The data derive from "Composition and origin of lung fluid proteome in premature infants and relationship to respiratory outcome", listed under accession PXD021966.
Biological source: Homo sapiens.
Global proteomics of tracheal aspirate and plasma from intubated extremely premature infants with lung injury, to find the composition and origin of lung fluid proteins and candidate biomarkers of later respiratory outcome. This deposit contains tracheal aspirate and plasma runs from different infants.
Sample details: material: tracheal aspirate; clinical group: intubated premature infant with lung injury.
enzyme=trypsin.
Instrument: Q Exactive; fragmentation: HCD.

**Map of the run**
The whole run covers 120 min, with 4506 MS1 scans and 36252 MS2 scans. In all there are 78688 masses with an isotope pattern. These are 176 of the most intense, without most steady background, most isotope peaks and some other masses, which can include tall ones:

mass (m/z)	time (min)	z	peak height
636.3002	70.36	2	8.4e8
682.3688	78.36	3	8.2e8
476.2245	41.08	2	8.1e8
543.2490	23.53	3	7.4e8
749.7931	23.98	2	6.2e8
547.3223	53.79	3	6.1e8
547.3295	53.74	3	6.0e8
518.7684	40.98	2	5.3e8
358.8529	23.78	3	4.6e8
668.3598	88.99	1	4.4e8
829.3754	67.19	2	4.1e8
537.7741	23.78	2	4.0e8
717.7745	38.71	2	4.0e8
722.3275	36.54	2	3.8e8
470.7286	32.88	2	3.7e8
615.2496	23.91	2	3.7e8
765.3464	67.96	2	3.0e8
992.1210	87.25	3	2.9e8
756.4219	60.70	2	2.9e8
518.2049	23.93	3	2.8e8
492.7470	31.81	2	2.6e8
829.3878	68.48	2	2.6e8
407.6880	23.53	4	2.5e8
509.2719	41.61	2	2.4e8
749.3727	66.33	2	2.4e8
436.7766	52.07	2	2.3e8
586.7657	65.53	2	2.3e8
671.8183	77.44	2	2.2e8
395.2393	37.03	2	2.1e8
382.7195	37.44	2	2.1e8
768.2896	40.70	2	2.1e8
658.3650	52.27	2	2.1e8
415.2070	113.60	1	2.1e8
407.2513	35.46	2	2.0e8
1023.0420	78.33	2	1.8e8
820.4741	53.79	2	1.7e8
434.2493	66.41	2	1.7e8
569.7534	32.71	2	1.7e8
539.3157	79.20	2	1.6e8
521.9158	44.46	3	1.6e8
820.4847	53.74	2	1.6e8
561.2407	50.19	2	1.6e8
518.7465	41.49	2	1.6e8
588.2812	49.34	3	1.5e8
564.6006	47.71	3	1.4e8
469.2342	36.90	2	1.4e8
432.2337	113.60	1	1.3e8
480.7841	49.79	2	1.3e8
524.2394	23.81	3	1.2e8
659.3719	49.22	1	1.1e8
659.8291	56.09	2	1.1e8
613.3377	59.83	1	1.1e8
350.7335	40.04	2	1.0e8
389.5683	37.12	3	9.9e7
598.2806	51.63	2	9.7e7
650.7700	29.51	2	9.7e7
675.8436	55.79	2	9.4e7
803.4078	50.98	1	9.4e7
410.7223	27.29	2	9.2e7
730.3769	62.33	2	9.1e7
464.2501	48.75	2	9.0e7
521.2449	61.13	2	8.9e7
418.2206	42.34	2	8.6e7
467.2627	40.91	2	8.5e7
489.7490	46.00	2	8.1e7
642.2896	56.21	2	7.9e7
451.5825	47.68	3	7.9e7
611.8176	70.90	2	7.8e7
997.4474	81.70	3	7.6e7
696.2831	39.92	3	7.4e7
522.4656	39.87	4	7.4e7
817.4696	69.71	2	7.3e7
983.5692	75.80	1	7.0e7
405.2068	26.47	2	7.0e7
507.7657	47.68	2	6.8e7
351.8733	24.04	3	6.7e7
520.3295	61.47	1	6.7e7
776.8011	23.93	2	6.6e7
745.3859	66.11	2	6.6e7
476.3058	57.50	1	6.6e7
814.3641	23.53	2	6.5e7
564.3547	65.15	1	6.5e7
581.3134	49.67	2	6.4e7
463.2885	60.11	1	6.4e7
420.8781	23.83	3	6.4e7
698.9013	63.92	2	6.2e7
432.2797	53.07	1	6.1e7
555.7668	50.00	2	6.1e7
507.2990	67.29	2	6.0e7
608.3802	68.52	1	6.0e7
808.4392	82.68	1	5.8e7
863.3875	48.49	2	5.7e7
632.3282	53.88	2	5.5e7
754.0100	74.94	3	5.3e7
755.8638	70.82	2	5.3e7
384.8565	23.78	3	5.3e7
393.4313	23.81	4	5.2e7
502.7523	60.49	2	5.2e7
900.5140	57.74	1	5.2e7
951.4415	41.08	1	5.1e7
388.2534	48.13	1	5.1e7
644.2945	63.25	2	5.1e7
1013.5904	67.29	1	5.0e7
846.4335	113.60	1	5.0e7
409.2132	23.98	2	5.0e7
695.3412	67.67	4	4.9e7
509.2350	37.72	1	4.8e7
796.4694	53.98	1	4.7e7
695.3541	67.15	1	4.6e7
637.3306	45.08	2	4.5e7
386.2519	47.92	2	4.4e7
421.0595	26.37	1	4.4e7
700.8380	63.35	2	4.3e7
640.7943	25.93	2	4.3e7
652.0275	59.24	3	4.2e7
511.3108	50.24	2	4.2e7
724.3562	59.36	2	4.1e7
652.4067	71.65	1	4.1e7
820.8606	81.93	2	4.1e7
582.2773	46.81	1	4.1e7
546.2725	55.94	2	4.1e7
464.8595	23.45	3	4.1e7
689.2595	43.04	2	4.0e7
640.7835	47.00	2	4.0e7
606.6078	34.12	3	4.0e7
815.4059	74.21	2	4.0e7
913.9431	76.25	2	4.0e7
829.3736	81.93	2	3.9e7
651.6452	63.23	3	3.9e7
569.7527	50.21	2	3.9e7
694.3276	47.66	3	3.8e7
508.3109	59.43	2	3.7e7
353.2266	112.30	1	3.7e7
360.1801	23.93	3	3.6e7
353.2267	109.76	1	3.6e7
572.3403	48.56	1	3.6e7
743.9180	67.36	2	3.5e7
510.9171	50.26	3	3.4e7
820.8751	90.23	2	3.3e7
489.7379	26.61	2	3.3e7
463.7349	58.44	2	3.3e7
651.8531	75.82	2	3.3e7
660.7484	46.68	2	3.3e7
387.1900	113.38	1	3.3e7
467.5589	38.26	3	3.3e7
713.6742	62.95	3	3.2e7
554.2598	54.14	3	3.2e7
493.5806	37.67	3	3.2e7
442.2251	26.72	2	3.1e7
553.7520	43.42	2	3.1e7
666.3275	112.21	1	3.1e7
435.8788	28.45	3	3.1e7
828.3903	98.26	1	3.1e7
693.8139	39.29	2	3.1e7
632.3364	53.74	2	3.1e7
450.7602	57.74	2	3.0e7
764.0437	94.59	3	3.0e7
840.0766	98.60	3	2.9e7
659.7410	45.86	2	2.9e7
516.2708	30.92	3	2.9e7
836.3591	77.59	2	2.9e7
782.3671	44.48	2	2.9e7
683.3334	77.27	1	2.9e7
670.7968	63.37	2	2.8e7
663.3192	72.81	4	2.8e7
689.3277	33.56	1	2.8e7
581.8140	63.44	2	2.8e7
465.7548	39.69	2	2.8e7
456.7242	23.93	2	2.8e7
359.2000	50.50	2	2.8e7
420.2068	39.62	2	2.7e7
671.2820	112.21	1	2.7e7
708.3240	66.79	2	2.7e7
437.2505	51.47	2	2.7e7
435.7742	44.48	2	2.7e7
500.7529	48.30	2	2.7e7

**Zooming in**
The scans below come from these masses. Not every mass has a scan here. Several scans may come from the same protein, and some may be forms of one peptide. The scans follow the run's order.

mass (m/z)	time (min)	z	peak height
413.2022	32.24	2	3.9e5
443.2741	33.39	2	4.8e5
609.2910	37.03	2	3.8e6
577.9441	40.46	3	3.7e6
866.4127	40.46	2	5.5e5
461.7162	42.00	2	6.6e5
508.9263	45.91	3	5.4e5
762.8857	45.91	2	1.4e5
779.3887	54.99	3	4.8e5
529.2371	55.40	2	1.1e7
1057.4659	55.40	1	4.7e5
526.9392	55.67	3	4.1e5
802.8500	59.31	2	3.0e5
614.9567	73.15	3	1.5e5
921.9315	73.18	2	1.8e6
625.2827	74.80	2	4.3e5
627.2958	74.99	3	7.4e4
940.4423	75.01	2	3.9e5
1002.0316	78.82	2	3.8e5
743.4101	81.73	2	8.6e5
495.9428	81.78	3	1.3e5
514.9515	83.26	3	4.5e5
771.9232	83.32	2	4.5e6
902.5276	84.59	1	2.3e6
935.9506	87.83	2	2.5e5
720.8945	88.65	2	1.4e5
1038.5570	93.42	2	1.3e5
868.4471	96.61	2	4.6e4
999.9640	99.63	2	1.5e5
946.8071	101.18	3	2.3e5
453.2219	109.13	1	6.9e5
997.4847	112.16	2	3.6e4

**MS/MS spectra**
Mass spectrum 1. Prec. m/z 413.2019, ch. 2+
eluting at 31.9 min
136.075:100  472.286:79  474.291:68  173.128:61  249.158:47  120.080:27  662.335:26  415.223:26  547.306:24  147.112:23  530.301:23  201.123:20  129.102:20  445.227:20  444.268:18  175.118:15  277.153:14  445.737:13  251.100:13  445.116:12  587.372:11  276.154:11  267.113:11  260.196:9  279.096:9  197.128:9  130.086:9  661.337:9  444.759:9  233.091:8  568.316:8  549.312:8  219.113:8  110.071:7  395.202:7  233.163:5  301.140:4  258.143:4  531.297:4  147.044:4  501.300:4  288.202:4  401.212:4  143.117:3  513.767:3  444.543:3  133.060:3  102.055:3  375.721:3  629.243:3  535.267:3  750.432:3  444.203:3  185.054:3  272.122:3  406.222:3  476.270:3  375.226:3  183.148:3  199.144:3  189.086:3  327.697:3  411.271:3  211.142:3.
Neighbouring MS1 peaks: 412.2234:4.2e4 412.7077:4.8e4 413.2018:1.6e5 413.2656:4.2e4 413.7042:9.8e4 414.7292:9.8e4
Assigned peaks: 147.112 is y1 +K; 260.196 is y2 +L; 476.270 is y4 +SE; 547.306 is y5 +A; 662.335 is y6 +D; 279.096 is b2 +YD; 129.102 is y1-H2O; 130.086 is y1-NH3; 251.100 is a2; 102.055 is immonium E; 136.075 is immonium Y
Matches:
* YDASELK: 0.75

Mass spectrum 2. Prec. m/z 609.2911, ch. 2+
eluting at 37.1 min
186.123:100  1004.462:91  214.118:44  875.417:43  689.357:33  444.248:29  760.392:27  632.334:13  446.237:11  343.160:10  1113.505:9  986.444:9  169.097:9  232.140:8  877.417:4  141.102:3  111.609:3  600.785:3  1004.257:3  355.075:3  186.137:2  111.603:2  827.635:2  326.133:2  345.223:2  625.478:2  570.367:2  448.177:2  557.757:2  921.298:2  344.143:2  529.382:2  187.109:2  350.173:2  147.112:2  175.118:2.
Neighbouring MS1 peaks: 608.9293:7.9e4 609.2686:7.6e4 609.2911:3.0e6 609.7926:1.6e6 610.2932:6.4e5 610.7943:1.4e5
Assigned peaks: 175.118 is y1 +R; 232.140 is y2 +G; 345.223 is y3 +L; 632.334 is y6 +GET; 689.357 is y7 +G; 760.392 is y8 +A; 875.417 is y9 +D; 1004.462 is y10 +E; 214.118 is b2 +NV; 343.160 is b3 +E; 986.444 is b10; 326.133 is b3-NH3; 186.123 is a2; 344.143 is internal VED
Matches:
* NVEDAGGETLGR: 0.99

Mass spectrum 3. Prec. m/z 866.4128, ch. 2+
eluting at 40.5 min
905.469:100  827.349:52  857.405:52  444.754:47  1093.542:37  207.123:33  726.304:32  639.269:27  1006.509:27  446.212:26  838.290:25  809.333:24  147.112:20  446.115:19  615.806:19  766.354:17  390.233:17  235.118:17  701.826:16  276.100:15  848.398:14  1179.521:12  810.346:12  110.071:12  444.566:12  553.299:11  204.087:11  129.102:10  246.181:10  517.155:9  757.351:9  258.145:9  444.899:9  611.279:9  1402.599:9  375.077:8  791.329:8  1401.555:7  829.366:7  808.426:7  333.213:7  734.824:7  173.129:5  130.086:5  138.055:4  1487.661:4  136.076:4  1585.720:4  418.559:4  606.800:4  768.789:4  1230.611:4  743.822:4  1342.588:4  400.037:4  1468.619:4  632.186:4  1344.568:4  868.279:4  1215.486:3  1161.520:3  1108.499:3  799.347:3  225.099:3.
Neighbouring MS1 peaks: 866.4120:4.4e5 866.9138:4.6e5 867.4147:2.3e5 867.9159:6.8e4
Assigned peaks: 147.112 is y1 +K; 246.181 is y2 +V; 333.213 is y3 +S; 390.233 is y4 +G; 553.299 is y5 +Y; 808.426 is y8 +PSA; 905.469 is y9 +P; 1006.509 is y10 +T; 1093.542 is y11 +S; 1230.611 is y12 +H; 615.806 is y12 2+; 701.826 is y14 2+ +GD; 766.354 is y15 2+ +E; 639.269 is b6; 726.304 is b7 +S; 827.349 is b8 +T; 1108.499 is b11 +PPS; 1179.521 is b12 +A; 1342.588 is b13 +Y; 743.822 is b15 2+ +GS; 1585.720 is b16 +V; 129.102 is y1-H2O; 130.086 is y1-NH3; 606.800 is y12-H2O 2+; 757.351 is y15-H2O 2+; 809.333 is b8-H2O; 1161.520 is b12-H2O; 1468.619 is b15-H2O; 734.824 is b15-H2O 2+; 173.129 is a2; 611.279 is a6; 857.405 is p-H2O 2+; 225.099 is internal HS; 110.071 is immonium H; 136.076 is immonium Y
Matches:
* SLEGDHSTPPSAYGSVK: 0.99

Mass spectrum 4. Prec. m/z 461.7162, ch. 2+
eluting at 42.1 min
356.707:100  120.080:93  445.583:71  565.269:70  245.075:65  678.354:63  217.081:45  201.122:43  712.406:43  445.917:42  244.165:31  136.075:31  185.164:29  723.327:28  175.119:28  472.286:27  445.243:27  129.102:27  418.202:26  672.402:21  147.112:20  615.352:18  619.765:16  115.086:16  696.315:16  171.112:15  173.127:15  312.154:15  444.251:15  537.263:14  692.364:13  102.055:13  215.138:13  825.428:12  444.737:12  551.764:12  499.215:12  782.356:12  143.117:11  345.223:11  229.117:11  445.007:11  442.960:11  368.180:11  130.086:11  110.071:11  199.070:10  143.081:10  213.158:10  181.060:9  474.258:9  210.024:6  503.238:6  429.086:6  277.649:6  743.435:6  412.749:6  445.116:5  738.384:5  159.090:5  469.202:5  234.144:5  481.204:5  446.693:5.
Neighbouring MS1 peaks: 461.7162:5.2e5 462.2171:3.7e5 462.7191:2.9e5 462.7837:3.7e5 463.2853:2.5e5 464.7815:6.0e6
Assigned peaks: 175.119 is y1 +R; 418.202 is y3 +QD; 565.269 is y4 +F; 678.354 is y5 +L; 245.075 is b2 +DE; 217.081 is a2; 102.055 is immonium E; 120.080 is immonium F
Matches:
* DELFQDR: 0.90

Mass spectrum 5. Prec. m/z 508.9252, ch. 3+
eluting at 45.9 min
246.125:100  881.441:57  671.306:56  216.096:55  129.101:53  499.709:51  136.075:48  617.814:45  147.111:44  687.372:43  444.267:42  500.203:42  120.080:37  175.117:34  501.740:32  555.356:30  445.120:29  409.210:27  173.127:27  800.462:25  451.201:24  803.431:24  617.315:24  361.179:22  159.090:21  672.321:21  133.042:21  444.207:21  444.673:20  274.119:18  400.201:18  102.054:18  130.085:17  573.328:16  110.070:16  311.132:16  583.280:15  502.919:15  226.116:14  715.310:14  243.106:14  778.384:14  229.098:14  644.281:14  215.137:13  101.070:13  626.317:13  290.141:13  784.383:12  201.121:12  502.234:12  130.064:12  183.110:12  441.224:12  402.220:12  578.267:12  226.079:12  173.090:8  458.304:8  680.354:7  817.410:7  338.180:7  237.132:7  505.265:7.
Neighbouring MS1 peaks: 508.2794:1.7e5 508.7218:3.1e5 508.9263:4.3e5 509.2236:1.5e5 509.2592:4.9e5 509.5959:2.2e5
Assigned peaks: 175.117 is y1 +R; 290.141 is y2 +D; 361.179 is y3 +A; 671.306 is y5 +YF; 784.383 is y6 +L; 881.441 is y7 +P; 441.224 is y7 2+; 505.265 is y8 2+ +K; 626.317 is y10 2+ +QN; 274.119 is b2 +C[Carbamidomethyl]I; 617.315 is y10-H2O 2+; 617.814 is y10-NH3 2+; 133.042 is a1; 246.125 is a2; 502.919 is p-H2O 3+; 101.070 is immonium Q; 120.080 is immonium F; 136.075 is immonium Y
Matches:
* C[Carbamidomethyl]IQNKPLYFADR: 0.99

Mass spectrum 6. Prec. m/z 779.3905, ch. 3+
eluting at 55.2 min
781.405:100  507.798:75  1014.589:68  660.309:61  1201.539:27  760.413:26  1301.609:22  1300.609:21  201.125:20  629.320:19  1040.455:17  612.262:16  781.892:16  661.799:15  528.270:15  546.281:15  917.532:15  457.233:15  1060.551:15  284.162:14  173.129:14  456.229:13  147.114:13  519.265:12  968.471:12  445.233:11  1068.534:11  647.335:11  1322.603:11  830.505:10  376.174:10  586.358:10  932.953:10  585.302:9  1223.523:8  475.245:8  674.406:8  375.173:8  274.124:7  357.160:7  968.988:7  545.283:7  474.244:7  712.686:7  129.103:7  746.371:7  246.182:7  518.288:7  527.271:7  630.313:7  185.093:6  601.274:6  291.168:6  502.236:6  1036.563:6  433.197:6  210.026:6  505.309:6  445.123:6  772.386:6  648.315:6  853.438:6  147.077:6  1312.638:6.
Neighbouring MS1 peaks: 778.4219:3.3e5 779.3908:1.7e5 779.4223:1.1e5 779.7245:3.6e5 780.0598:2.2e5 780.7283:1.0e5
Assigned peaks: 147.114 is y1 +K; 246.182 is y2 +V; 173.129 is y3 2+ +V; 674.406 is y6 +TEV; 830.505 is y8 +GV; 917.532 is y9 +S; 1014.589 is y10 +P; 507.798 is y10 2+; 932.953 is y18 2+; 968.471 is y19 2+ +A; 1068.534 is y21 2+ +TV; 712.686 is y21 3+; 746.371 is y22 3+ +T; 201.125 is b2 +VT; 1223.523 is b12; 612.262 is b12 2+; 1322.603 is b13 +V; 661.799 is b13 2+; 129.103 is y1-H2O; 284.162 is b3-H2O
Matches:
* VTTVASHTSDSDVPSGVTEVVVK and a sodium ion in place of a proton (+21.982 Da), position not fixed by the fragments: 0.90

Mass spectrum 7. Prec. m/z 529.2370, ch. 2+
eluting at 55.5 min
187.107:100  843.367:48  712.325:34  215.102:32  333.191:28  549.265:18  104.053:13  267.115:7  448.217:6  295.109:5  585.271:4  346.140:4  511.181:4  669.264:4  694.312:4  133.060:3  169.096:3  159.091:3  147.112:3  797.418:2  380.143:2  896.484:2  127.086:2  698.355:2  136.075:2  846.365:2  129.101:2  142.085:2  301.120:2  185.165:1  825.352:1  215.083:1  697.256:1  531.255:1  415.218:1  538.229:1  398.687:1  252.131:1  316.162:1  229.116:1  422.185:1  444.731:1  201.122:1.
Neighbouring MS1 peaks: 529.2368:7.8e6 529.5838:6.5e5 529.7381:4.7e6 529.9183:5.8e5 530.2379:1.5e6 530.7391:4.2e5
Assigned peaks: 147.112 is y1 +K; 333.191 is y2 +W; 448.217 is y3 +D; 549.265 is y4 +T; 712.325 is y5 +Y; 843.367 is y6 +M; 422.185 is y6 2+; 215.102 is b2 +DV; 346.140 is b3 +M; 129.101 is y1-H2O; 316.162 is y2-NH3; 531.255 is y4-H2O; 694.312 is y5-H2O; 825.352 is y6-H2O; 187.107 is a2; 267.115 is internal MY-CO; 295.109 is internal MY; 380.143 is internal YTD; 511.181 is internal MYTD; 104.053 is immonium M; 136.075 is immonium Y; 159.091 is immonium W
Matches:
* DVMYTDWK: 0.99

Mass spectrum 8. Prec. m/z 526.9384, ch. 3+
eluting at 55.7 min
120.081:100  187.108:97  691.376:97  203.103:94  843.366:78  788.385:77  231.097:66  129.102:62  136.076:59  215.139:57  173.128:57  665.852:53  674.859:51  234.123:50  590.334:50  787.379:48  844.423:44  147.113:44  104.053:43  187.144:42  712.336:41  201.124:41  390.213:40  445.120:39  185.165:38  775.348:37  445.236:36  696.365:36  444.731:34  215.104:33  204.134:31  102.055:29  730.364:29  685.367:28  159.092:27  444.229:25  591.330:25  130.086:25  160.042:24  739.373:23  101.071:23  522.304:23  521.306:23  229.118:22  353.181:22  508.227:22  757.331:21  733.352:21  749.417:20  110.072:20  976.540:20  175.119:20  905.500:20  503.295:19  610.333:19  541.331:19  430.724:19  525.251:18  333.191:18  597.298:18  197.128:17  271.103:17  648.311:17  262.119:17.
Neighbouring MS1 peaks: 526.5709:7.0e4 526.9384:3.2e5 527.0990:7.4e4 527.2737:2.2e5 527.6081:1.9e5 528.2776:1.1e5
Assigned peaks: 147.113 is y1 +K; 204.134 is y2 +G; 390.213 is y3 +W; 503.295 is y4 +L; 590.334 is y5 +S; 691.376 is y6 +T; 905.500 is y8 +TI; 976.540 is y9 +A; 610.333 is y11 2+ +DK; 674.859 is y12 2+ +E; 739.373 is y13 2+ +E; 231.097 is b2 +TE; 775.348 is b7; 129.102 is y1-H2O; 130.086 is y1-NH3; 187.108 is y2-NH3; 665.852 is y12-H2O 2+; 730.364 is y13-H2O 2+; 757.331 is b7-H2O; 203.103 is a2; 102.055 is immonium E; 159.092 is immonium W
Matches:
* TEEDKATITSLWGK: 0.99

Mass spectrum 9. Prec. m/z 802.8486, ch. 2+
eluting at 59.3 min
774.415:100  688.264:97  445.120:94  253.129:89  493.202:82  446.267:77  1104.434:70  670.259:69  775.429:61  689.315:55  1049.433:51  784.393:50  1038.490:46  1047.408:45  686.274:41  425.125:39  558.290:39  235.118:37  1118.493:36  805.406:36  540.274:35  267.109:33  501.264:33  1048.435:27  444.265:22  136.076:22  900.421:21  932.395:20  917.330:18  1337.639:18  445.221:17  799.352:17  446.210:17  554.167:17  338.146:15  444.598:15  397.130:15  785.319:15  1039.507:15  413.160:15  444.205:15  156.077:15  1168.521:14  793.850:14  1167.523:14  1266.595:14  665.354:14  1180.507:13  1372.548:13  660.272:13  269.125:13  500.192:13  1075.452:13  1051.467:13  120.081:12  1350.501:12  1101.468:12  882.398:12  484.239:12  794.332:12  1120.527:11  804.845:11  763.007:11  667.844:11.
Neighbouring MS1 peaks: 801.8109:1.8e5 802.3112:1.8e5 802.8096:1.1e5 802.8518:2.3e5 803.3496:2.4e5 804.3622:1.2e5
Assigned peaks: 501.264 is y5; 558.290 is y6 +G; 1167.523 is y11; 688.264 is b7; 785.319 is b8 +P; 932.395 is b9 +F; 1047.408 is b10 +D; 1104.434 is b11 +G; 1372.548 is b14 +PGN; 484.239 is y5-NH3; 540.274 is y6-H2O; 670.259 is b7-H2O; 660.272 is a7; 793.850 is p-H2O 2+; 794.332 is p-NH3 2+; 269.125 is internal PGN; 120.081 is immonium F; 136.076 is immonium Y; 1168.521 is y11 isotope
Matches:
* GAHGDSYPFDGPGNTL: 0.90

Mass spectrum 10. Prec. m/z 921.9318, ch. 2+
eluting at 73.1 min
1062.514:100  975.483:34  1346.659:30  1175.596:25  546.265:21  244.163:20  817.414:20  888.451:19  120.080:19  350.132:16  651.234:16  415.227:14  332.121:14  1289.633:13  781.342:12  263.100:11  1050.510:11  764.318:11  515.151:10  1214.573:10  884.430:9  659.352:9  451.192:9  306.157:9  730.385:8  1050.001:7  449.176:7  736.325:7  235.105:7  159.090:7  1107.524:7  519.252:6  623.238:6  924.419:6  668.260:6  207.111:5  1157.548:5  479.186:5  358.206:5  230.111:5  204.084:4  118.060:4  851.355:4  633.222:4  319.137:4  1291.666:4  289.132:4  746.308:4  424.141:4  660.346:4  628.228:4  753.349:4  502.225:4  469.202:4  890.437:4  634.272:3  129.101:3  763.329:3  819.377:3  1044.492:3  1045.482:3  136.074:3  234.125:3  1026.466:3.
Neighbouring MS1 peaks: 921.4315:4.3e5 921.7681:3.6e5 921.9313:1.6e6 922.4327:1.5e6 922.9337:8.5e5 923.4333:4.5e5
Assigned peaks: 244.163 is y2 +PK; 358.206 is y3 +N; 415.227 is y4 +G; 546.265 is y5 +M; 659.352 is y6 +I; 730.385 is y7 +A; 817.414 is y8 +S; 888.451 is y9 +A; 975.483 is y10 +S; 1062.514 is y11 +S; 1175.596 is y12 +L; 1289.633 is y13 +N; 1346.659 is y14 +G; 263.100 is b2 +FD; 350.132 is b3 +S; 668.260 is b6 +FGN; 781.342 is b7 +L; 129.101 is y1-H2O; 1045.482 is y11-NH3; 332.121 is b3-H2O; 479.186 is b4-H2O; 651.234 is b6-NH3; 763.329 is b7-H2O; 764.318 is b7-NH3; 851.355 is b8-NH3; 235.105 is a2; 753.349 is a7; 230.111 is internal ASA; 319.137 is internal FGN; 120.080 is immonium F
Matches:
* FDSFGNLSSASAIMGNPK: 0.99

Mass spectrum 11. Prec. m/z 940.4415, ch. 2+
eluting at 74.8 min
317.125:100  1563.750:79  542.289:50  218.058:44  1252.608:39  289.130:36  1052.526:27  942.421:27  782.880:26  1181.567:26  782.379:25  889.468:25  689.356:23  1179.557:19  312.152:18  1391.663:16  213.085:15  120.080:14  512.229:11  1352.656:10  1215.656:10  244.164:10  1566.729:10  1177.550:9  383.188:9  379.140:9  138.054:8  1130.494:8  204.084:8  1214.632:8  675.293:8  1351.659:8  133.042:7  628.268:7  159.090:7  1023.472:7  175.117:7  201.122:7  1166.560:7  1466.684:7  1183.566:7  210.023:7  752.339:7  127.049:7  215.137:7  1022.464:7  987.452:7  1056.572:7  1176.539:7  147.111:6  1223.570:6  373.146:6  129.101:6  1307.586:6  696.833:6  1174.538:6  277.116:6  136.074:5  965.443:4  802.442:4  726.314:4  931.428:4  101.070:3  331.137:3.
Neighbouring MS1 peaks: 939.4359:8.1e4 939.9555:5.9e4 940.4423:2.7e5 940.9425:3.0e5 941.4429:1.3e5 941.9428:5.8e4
Assigned peaks: 147.111 is y1 +K; 244.164 is y2 +P; 542.289 is y5 +PNS; 689.356 is y6 +F; 802.442 is y7 +L; 889.468 is y8 +S; 1052.526 is y9 +Y; 1181.567 is y10 +E; 1252.608 is y11 +A; 1351.659 is y12 +V; 1466.684 is y13 +D; 1563.750 is y14 +P; 782.379 is y14 2+; 218.058 is b2 +C[Carbamidomethyl]G; 317.125 is b3 +V; 628.268 is b6 +PDV; 129.101 is y1-H2O; 133.042 is a1; 289.130 is a3; 931.428 is p-H2O 2+; 201.122 is internal SL; 213.085 is internal PD; 312.152 is internal VPD; 383.188 is internal PDVA; 512.229 is internal PDVAE; 675.293 is internal PDVAEY; 120.080 is immonium F; 136.074 is immonium Y; 782.880 is y14 2+ isotope; 1352.656 is y12 isotope
Matches:
* C[Carbamidomethyl]GVPDVAEYSLFPNSPK: 0.99

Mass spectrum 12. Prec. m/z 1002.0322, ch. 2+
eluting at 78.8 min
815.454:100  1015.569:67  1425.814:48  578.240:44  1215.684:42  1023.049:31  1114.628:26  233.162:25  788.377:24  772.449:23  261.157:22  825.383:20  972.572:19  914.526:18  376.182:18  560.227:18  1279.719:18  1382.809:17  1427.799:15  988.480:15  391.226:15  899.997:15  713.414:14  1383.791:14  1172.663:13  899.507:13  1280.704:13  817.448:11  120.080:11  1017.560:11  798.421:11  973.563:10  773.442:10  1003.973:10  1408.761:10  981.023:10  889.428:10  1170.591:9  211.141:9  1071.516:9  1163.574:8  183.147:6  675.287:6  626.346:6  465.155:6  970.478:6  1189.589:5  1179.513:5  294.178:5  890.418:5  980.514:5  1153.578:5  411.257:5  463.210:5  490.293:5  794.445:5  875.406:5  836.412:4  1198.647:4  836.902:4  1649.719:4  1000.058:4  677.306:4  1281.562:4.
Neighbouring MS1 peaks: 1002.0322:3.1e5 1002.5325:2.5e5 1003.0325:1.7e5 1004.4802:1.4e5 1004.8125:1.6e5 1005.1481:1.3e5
Assigned peaks: 391.226 is y3 +SR[Deamidated]K; 490.293 is y4 +V; 815.454 is y7 +PVE; 914.526 is y8 +V; 1015.569 is y9 +T; 1114.628 is y10 +V; 1215.684 is y11 +T; 1425.814 is y13 +PI; 713.414 is y13 2+; 261.157 is b2 +LF; 376.182 is b3 +D; 463.210 is b4 +S; 578.240 is b5 +D; 675.287 is b6 +P; 788.377 is b7 +I; 889.428 is b8 +T; 988.480 is b9 +V; 798.421 is y7-NH3; 1198.647 is y11-NH3; 560.227 is b5-H2O; 970.478 is b9-H2O; 1071.516 is b10-H2O; 1170.591 is b11-H2O; 233.162 is a2; 183.147 is internal PI-CO; 211.141 is internal PI; 411.257 is internal PITV; 465.155 is internal FDSD; 120.080 is immonium F
Matches:
* LFDSDPITVTVPVEVSR[Deamidated]K: 0.90

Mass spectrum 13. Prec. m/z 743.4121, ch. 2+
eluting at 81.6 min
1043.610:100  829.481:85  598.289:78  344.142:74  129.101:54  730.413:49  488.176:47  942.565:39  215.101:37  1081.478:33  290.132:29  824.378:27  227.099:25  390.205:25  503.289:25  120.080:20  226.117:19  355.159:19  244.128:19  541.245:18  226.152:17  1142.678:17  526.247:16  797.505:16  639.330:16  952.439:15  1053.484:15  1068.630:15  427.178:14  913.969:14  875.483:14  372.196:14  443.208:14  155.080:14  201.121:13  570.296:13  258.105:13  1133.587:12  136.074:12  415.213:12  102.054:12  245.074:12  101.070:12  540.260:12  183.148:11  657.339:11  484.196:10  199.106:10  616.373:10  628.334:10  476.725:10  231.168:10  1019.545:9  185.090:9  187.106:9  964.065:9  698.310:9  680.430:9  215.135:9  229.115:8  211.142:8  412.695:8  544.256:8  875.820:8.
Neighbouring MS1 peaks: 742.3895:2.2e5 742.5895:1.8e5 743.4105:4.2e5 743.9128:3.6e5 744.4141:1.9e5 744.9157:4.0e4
Assigned peaks: 390.205 is y3 +TNR; 503.289 is y4 +L; 616.373 is y5 +I; 730.413 is y6 +N; 829.481 is y7 +V; 942.565 is y8 +I; 1043.610 is y9 +T; 1142.678 is y10 +V; 215.101 is b2 +VD; 344.142 is b3 +E; 443.208 is b4 +V; 544.256 is b5 +T; 657.339 is b6 +I; 372.196 is y3-H2O; 526.247 is b5-H2O; 639.330 is b6-H2O; 187.106 is a2; 415.213 is a4; 201.121 is internal VT; 215.135 is internal TI; 229.115 is internal EV; 245.074 is internal DE; 102.054 is immonium E
Matches:
* VDEVTIVNILTNR: 0.99

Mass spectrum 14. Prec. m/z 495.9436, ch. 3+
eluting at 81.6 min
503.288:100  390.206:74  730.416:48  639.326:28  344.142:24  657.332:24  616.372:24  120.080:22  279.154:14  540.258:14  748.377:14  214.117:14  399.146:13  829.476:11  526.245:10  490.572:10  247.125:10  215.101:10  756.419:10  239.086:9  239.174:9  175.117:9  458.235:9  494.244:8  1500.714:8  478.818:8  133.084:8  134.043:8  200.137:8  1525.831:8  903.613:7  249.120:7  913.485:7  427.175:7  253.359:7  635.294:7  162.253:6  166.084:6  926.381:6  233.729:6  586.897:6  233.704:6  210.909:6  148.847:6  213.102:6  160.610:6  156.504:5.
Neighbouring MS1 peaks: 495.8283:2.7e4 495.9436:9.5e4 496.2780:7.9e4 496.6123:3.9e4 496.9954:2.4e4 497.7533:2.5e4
The same neutral mass as scan 13, at another charge and at about the same time. Shared peaks include that scan's b2, b3, y3, y4, y5, y6 and y7.
Assigned peaks: 175.117 is y1 +R; 390.206 is y3 +TN; 503.288 is y4 +L; 616.372 is y5 +I; 730.416 is y6 +N; 829.476 is y7 +V; 215.101 is b2 +VD; 344.142 is b3 +E; 526.245 is b5-H2O; 639.326 is b6-H2O; 214.117 is internal VN
Matches:
* VDEVTIVNILTNR: 0.99

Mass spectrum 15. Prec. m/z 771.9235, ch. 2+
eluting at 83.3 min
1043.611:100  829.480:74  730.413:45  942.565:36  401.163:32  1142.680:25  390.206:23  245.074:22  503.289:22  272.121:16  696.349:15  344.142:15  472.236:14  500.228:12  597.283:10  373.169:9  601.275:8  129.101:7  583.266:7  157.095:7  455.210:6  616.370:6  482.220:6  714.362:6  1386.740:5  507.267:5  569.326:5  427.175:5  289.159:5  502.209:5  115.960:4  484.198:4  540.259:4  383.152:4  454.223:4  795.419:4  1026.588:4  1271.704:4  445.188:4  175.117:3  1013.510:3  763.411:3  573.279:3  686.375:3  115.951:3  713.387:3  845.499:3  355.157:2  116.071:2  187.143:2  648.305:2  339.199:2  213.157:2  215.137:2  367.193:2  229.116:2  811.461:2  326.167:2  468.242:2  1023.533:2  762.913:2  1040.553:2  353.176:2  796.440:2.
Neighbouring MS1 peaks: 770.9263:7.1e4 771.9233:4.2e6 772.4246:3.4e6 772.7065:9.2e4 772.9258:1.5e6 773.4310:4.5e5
Relative to scan 13, this peptide measures about 57.02 Da heavier. The peaks in common include that scan's y3, y4, y5, y6, y7, y8, y9 and y10. Moved by the same mass: scan 13's b2 to 272.121 (b3 here), b3 to 401.163 (b4 here), b4 to 500.228 (b5 here), b5 to 601.275 (b6 here), b6 to 714.362 (b7 here).
Assigned peaks: 175.117 is y1 +R; 289.159 is y2 +N; 390.206 is y3 +T; 503.289 is y4 +L; 616.370 is y5 +I; 730.413 is y6 +N; 829.480 is y7 +V; 942.565 is y8 +I; 1043.611 is y9 +T; 1142.680 is y10 +V; 1386.740 is y12 +DE; 157.095 is b2 +GV; 272.121 is b3 +D; 401.163 is b4 +E; 500.228 is b5 +V; 601.275 is b6 +T; 714.362 is b7 +I; 1040.553 is b10 +VNI; 713.387 is y6-NH3; 1026.588 is y9-NH3; 383.152 is b4-H2O; 482.220 is b5-H2O; 583.266 is b6-H2O; 696.349 is b7-H2O; 795.419 is b8-H2O; 1023.533 is b10-NH3; 129.101 is a2; 373.169 is a4; 472.236 is a5; 573.279 is a6; 762.913 is p-H2O 2+; 763.411 is p-NH3 2+; 187.143 is internal TI-CO; 213.157 is internal IV; 215.137 is internal TI; 229.116 is internal EV; 245.074 is internal DE; 344.142 is internal VDE; 445.188 is internal DEVT
Matches:
* GVDEVTIVNILTNR: 0.99

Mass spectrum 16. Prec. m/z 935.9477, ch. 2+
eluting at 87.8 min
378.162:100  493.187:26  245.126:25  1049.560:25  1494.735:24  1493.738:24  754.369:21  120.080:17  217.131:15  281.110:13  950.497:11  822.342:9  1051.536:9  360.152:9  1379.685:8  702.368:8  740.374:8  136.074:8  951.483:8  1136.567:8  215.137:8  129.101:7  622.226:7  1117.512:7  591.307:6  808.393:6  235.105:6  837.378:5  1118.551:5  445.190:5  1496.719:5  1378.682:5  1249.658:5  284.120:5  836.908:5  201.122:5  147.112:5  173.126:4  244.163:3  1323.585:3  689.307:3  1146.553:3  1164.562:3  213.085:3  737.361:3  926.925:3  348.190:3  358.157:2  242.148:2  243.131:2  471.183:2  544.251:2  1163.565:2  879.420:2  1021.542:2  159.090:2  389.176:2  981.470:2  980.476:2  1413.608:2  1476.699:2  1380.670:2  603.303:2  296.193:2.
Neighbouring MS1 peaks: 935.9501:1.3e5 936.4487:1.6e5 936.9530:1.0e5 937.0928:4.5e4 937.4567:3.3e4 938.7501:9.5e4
Assigned peaks: 281.110 is y2 +FD; 378.162 is y3 +P; 493.187 is y4 +D; 622.226 is y5 +E; 822.342 is y7 +SI; 235.105 is b2 +SF; 348.190 is b3 +I; 591.307 is b5 +KD; 754.369 is b6 +Y; 1049.560 is b9 +PVV; 1249.658 is b11 +SI; 1493.738 is b13 +ED; 360.152 is y3-H2O; 1476.699 is b13-NH3; 173.126 is internal SI-CO; 201.122 is internal SI; 213.085 is internal DP; 215.137 is internal IE-CO; 217.131 is internal PF-CO; 243.131 is internal IE; 245.126 is internal PF; 296.193 is internal PVV; 358.157 is internal IED; 445.190 is internal SIED; 120.080 is immonium F; 136.074 is immonium Y; 1494.735 is b13 isotope
Matches:
* SFIKDYPVVSIEDPFD: 0.99

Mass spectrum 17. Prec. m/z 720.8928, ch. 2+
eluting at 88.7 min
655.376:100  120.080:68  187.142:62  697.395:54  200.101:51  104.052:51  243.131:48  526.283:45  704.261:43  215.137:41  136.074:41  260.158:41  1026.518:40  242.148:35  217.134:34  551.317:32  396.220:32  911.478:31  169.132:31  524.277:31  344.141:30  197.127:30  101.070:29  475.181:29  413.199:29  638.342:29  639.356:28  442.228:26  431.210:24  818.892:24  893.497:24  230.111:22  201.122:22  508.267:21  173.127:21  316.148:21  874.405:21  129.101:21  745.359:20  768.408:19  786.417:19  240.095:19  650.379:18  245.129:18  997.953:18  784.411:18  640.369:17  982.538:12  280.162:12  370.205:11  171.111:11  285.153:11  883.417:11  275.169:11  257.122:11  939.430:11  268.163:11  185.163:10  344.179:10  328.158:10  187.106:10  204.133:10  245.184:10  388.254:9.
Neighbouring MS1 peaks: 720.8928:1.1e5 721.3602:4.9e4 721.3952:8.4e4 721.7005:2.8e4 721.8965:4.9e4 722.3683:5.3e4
Assigned peaks: 260.158 is y2 +QI; 655.376 is y6; 784.411 is y7 +E; 215.137 is b2 +TI; 344.179 is b3 +E; 431.210 is b4 +S; 786.417 is b7 +ILE; 982.538 is b9 +PV; 242.148 is y2-H2O; 243.131 is y2-NH3; 370.205 is y3-H2O; 442.228 is y4-NH3; 638.342 is y6-NH3; 197.127 is b2-H2O; 413.199 is b4-H2O; 526.283 is b5-H2O; 768.408 is b7-H2O; 187.142 is a2; 268.163 is internal PVA; 328.158 is internal AQQ; 396.220 is internal PVAQ; 524.277 is internal PVAQQ; 101.070 is immonium Q
Matches:
* TIESILEPVAQQI: 0.99

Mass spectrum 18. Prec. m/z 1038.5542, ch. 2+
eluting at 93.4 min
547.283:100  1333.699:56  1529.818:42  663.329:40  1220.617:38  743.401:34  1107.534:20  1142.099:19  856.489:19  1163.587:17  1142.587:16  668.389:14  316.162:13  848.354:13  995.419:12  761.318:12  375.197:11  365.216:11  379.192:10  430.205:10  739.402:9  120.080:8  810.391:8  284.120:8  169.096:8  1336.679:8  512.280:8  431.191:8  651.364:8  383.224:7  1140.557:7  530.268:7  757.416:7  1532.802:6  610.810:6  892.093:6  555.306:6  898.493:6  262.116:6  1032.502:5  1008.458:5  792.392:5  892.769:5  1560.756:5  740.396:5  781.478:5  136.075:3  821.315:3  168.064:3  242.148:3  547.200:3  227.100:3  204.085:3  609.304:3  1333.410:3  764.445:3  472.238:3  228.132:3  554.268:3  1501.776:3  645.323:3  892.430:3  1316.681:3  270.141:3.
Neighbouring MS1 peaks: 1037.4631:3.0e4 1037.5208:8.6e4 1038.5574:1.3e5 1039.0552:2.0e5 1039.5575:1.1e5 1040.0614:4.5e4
Assigned peaks: 379.192 is y3 +FNV; 547.283 is y5 +PA; 743.401 is y7 +PV; 856.489 is y8 +L; 792.392 is b8; 1008.458 is b10 +SE; 1107.534 is b11 +V; 554.268 is b11 2+; 1220.617 is b12 +I; 610.810 is b12 2+; 1333.699 is b13 +L; 1529.818 is b15 +PV; 1316.681 is b13-NH3; 169.096 is internal PA; 242.148 is internal LAG; 262.116 is internal FN; 316.162 is internal PAF; 365.216 is internal PVPA; 430.205 is internal PAFN; 512.280 is internal PVPAF; 120.080 is immonium F
Matches:
* HIADLAGNSEVILPVPAFNV: 0.90

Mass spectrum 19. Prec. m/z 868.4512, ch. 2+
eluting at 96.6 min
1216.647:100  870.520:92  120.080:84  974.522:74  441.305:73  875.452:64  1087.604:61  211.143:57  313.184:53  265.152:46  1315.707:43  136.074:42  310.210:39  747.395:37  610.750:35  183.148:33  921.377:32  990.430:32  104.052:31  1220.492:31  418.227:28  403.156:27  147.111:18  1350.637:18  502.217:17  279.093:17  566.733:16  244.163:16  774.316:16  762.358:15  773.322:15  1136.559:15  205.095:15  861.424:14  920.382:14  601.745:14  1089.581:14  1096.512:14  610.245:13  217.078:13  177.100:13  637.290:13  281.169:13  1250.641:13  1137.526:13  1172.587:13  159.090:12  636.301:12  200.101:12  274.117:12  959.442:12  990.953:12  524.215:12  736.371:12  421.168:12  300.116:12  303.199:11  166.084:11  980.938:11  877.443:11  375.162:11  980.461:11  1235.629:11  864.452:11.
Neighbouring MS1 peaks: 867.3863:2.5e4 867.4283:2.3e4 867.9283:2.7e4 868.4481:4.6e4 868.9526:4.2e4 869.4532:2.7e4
Assigned peaks: 147.111 is y1 +K; 303.199 is y3 +GV; 418.227 is y4 +D; 747.395 is y7 +MVV; 875.452 is y8 +Q; 974.522 is y9 +V; 1087.604 is y10 +L; 1216.647 is y11 +E; 1315.707 is y12 +V; 205.095 is b2 +GF; 421.168 is b4 +SE; 762.358 is b7 +VEL; 861.424 is b8 +V; 274.117 is b3-H2O; 403.156 is b4-H2O; 177.100 is a2; 104.052 is immonium M; 120.080 is immonium F
Matches:
* GFSEVELVQMVVDGVK: 0.99

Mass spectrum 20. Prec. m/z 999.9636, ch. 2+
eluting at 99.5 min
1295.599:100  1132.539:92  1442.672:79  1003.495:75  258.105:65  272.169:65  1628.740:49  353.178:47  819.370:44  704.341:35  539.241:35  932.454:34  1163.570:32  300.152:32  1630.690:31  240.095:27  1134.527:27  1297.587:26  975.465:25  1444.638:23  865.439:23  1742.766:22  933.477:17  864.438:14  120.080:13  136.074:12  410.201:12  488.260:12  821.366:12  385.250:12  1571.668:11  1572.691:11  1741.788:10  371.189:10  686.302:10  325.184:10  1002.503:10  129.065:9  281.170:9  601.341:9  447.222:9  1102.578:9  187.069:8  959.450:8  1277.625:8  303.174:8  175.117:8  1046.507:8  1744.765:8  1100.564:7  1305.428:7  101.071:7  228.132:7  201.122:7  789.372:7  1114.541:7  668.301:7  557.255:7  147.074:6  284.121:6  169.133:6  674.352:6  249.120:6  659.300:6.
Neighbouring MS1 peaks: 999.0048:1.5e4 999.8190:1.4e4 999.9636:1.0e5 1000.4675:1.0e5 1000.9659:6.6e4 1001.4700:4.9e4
Assigned peaks: 175.117 is y1 +R; 272.169 is y2 +P; 385.250 is y3 +I; 488.260 is y4 +C; 601.341 is y5 +L; 704.341 is y6 +C; 819.370 is y7 +D; 932.454 is y8 +L; 1003.495 is y9 +A; 1132.539 is y10 +E; 1295.599 is y11 +Y; 1442.672 is y12 +F; 1628.740 is y14 +GE; 1741.788 is y15 +L; 258.105 is b2 +EQ; 371.189 is b3 +L; 557.255 is b5 +GE; 1114.541 is y10-H2O; 240.095 is b2-H2O; 353.178 is b3-H2O; 410.201 is b4-H2O; 539.241 is b5-H2O; 686.302 is b6-H2O; 187.069 is internal GE; 300.152 is internal LGE; 447.222 is internal LGEF; 101.071 is immonium Q; 120.080 is immonium F; 136.074 is immonium Y
Matches:
* EQLGEFYEALDCLCIPR: 0.99

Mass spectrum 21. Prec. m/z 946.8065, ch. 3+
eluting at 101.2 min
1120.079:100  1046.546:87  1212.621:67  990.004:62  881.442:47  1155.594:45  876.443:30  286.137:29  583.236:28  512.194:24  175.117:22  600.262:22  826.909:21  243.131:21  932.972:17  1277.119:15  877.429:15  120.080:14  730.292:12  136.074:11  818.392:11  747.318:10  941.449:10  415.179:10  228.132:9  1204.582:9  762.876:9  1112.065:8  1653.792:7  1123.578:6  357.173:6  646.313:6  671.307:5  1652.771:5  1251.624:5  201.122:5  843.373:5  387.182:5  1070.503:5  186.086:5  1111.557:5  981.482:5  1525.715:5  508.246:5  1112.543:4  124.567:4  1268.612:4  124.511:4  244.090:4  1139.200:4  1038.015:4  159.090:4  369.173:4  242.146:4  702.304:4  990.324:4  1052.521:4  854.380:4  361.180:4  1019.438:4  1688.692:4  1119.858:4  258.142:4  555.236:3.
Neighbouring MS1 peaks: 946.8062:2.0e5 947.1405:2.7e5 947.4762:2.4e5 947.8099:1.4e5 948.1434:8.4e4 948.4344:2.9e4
Against scan 5, this peptide measures about 1313.64 Da heavier. Shared peaks include scan 5's y1, y3, y5 and y7.
Assigned peaks: 175.117 is y1 +R; 361.180 is y3 +AD; 508.246 is y4 +F; 671.307 is y5 +Y; 881.442 is y7 +PL; 1123.578 is y9 +NK; 1251.624 is y10 +Q; 762.876 is y12 2+ +C[Carbamidomethyl]I; 826.909 is y13 2+ +Q; 876.443 is y14 2+ +V; 932.972 is y15 2+ +L; 990.004 is y16 2+ +N; 1046.546 is y17 2+ +L; 1120.079 is y18 2+ +F; 1155.594 is y19 2+ +A; 1212.621 is y20 2+ +N; 286.137 is b3 +GDL; 415.179 is b4 +E; 600.262 is b6 +NA; 747.318 is b7 +F; 818.392 is y13-NH3 2+; 981.482 is y16-NH3 2+; 1111.557 is y18-NH3 2+; 1268.612 is y21-NH3 2+; 512.194 is b5-NH3; 583.236 is b6-NH3; 730.292 is b7-NH3; 843.373 is b8-NH3; 1070.503 is b10-NH3; 258.142 is a3; 387.182 is a4; 186.086 is internal NA; 228.132 is internal LN; 242.146 is internal IQ; 243.131 is internal LE; 244.090 is internal EN; 357.173 is internal LEN; 120.080 is immonium F; 136.074 is immonium Y; 1112.065 is y18-NH3 2+ isotope
Matches:
* GDLENAFLNLVQC[Carbamidomethyl]IQNKPLYFADR: 0.99

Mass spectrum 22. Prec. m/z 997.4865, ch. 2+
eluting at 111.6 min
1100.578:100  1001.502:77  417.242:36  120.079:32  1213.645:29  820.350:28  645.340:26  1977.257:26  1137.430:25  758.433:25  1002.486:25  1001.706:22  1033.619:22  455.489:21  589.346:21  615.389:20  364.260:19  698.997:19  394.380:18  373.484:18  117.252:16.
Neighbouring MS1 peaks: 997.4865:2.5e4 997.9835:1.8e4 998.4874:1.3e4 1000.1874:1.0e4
Assigned peaks: no ion series assigned
Matches: unknown

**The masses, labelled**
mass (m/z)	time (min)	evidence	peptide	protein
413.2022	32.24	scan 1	YDASELK (uncertain)	ANXA2 (or a close relative), if the peptide is right
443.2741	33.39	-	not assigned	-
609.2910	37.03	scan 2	NVEDAGGETLGR	HBG2 (or a close relative)
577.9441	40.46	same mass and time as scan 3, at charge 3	SLEGDHSTPPSAYGSVK	ANXA2 (or a close relative)
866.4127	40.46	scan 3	SLEGDHSTPPSAYGSVK	ANXA2 (or a close relative)
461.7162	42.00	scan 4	DELFQDR	CLU
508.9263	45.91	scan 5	C[Carbamidomethyl]IQNKPLYFADR	ANXA2
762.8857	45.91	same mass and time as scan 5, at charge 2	C[Carbamidomethyl]IQNKPLYFADR	ANXA2
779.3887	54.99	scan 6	VTTVASHTSDSDVPSGVTEVVVK, carrying a sodium ion in place of a proton (+21.982 Da) at an undetermined site	CLU
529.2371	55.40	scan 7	DVMYTDWK	ORM2
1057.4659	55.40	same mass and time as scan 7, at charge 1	DVMYTDWK	ORM2
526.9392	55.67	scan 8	TEEDKATITSLWGK	HBG2 (or a close relative)
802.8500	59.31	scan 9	GAHGDSYPFDGPGNTL	MMP7
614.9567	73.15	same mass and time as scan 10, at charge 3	FDSFGNLSSASAIMGNPK	HBG2 (or a close relative)
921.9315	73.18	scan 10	FDSFGNLSSASAIMGNPK	HBG2 (or a close relative)
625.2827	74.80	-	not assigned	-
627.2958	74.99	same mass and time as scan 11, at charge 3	C[Carbamidomethyl]GVPDVAEYSLFPNSPK	MMP7
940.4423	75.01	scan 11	C[Carbamidomethyl]GVPDVAEYSLFPNSPK	MMP7
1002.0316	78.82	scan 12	LFDSDPITVTVPVEVSR[Deamidated]K	CLU
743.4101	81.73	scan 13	VDEVTIVNILTNR	ANXA2
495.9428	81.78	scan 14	VDEVTIVNILTNR	ANXA2
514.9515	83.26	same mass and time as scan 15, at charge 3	GVDEVTIVNILTNR	ANXA2
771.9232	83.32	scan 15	GVDEVTIVNILTNR	ANXA2
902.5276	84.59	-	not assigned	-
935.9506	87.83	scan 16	SFIKDYPVVSIEDPFD	ENO1
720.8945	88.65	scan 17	TIESILEPVAQQI	VCL
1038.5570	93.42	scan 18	HIADLAGNSEVILPVPAFNV	ENO1
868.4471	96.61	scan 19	GFSEVELVQMVVDGVK	CKB
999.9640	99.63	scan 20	EQLGEFYEALDCLCIPR	ORM2
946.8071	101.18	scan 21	GDLENAFLNLVQC[Carbamidomethyl]IQNKPLYFADR	ANXA2
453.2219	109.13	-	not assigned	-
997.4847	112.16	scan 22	not assigned	-

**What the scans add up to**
- Scans 2, 8 and 10: 3 peptides of Hemoglobin subunit gamma-2 (HBG2, P69892). These scans cover residues 5-18, 20-31 and 43-60 of its 147 residues. Each could also come from a close relative.
- Scans 3, 5, 13, 14, 15 and 21: 5 peptides of Annexin A2 (ANXA2, P07355). These scans cover residues 12-28, 50-63 and 250-273 of its 339 residues. 1 of the peptides could also come from a close relative. Scan 1 may belong here too.
- Scans 4, 6 and 12: 3 peptides of Clusterin (CLU, P10909). These scans cover residues 188-194 and 386-426 of its 449 residues.
- Scans 7 and 20: 2 peptides of Alpha-1-acid glycoprotein 2 (ORM2, P19652). These scans cover residues 154-170 and 172-179 of its 201 residues.
- Scans 9 and 11: 2 peptides of Matrilysin (MMP7, P09237). These scans cover residues 87-103 and 161-176 of its 267 residues.
- Scans 16 and 18: 2 peptides of Alpha-enolase (ENO1, P06733). These scans cover residues 133-152 and 282-297 of its 434 residues.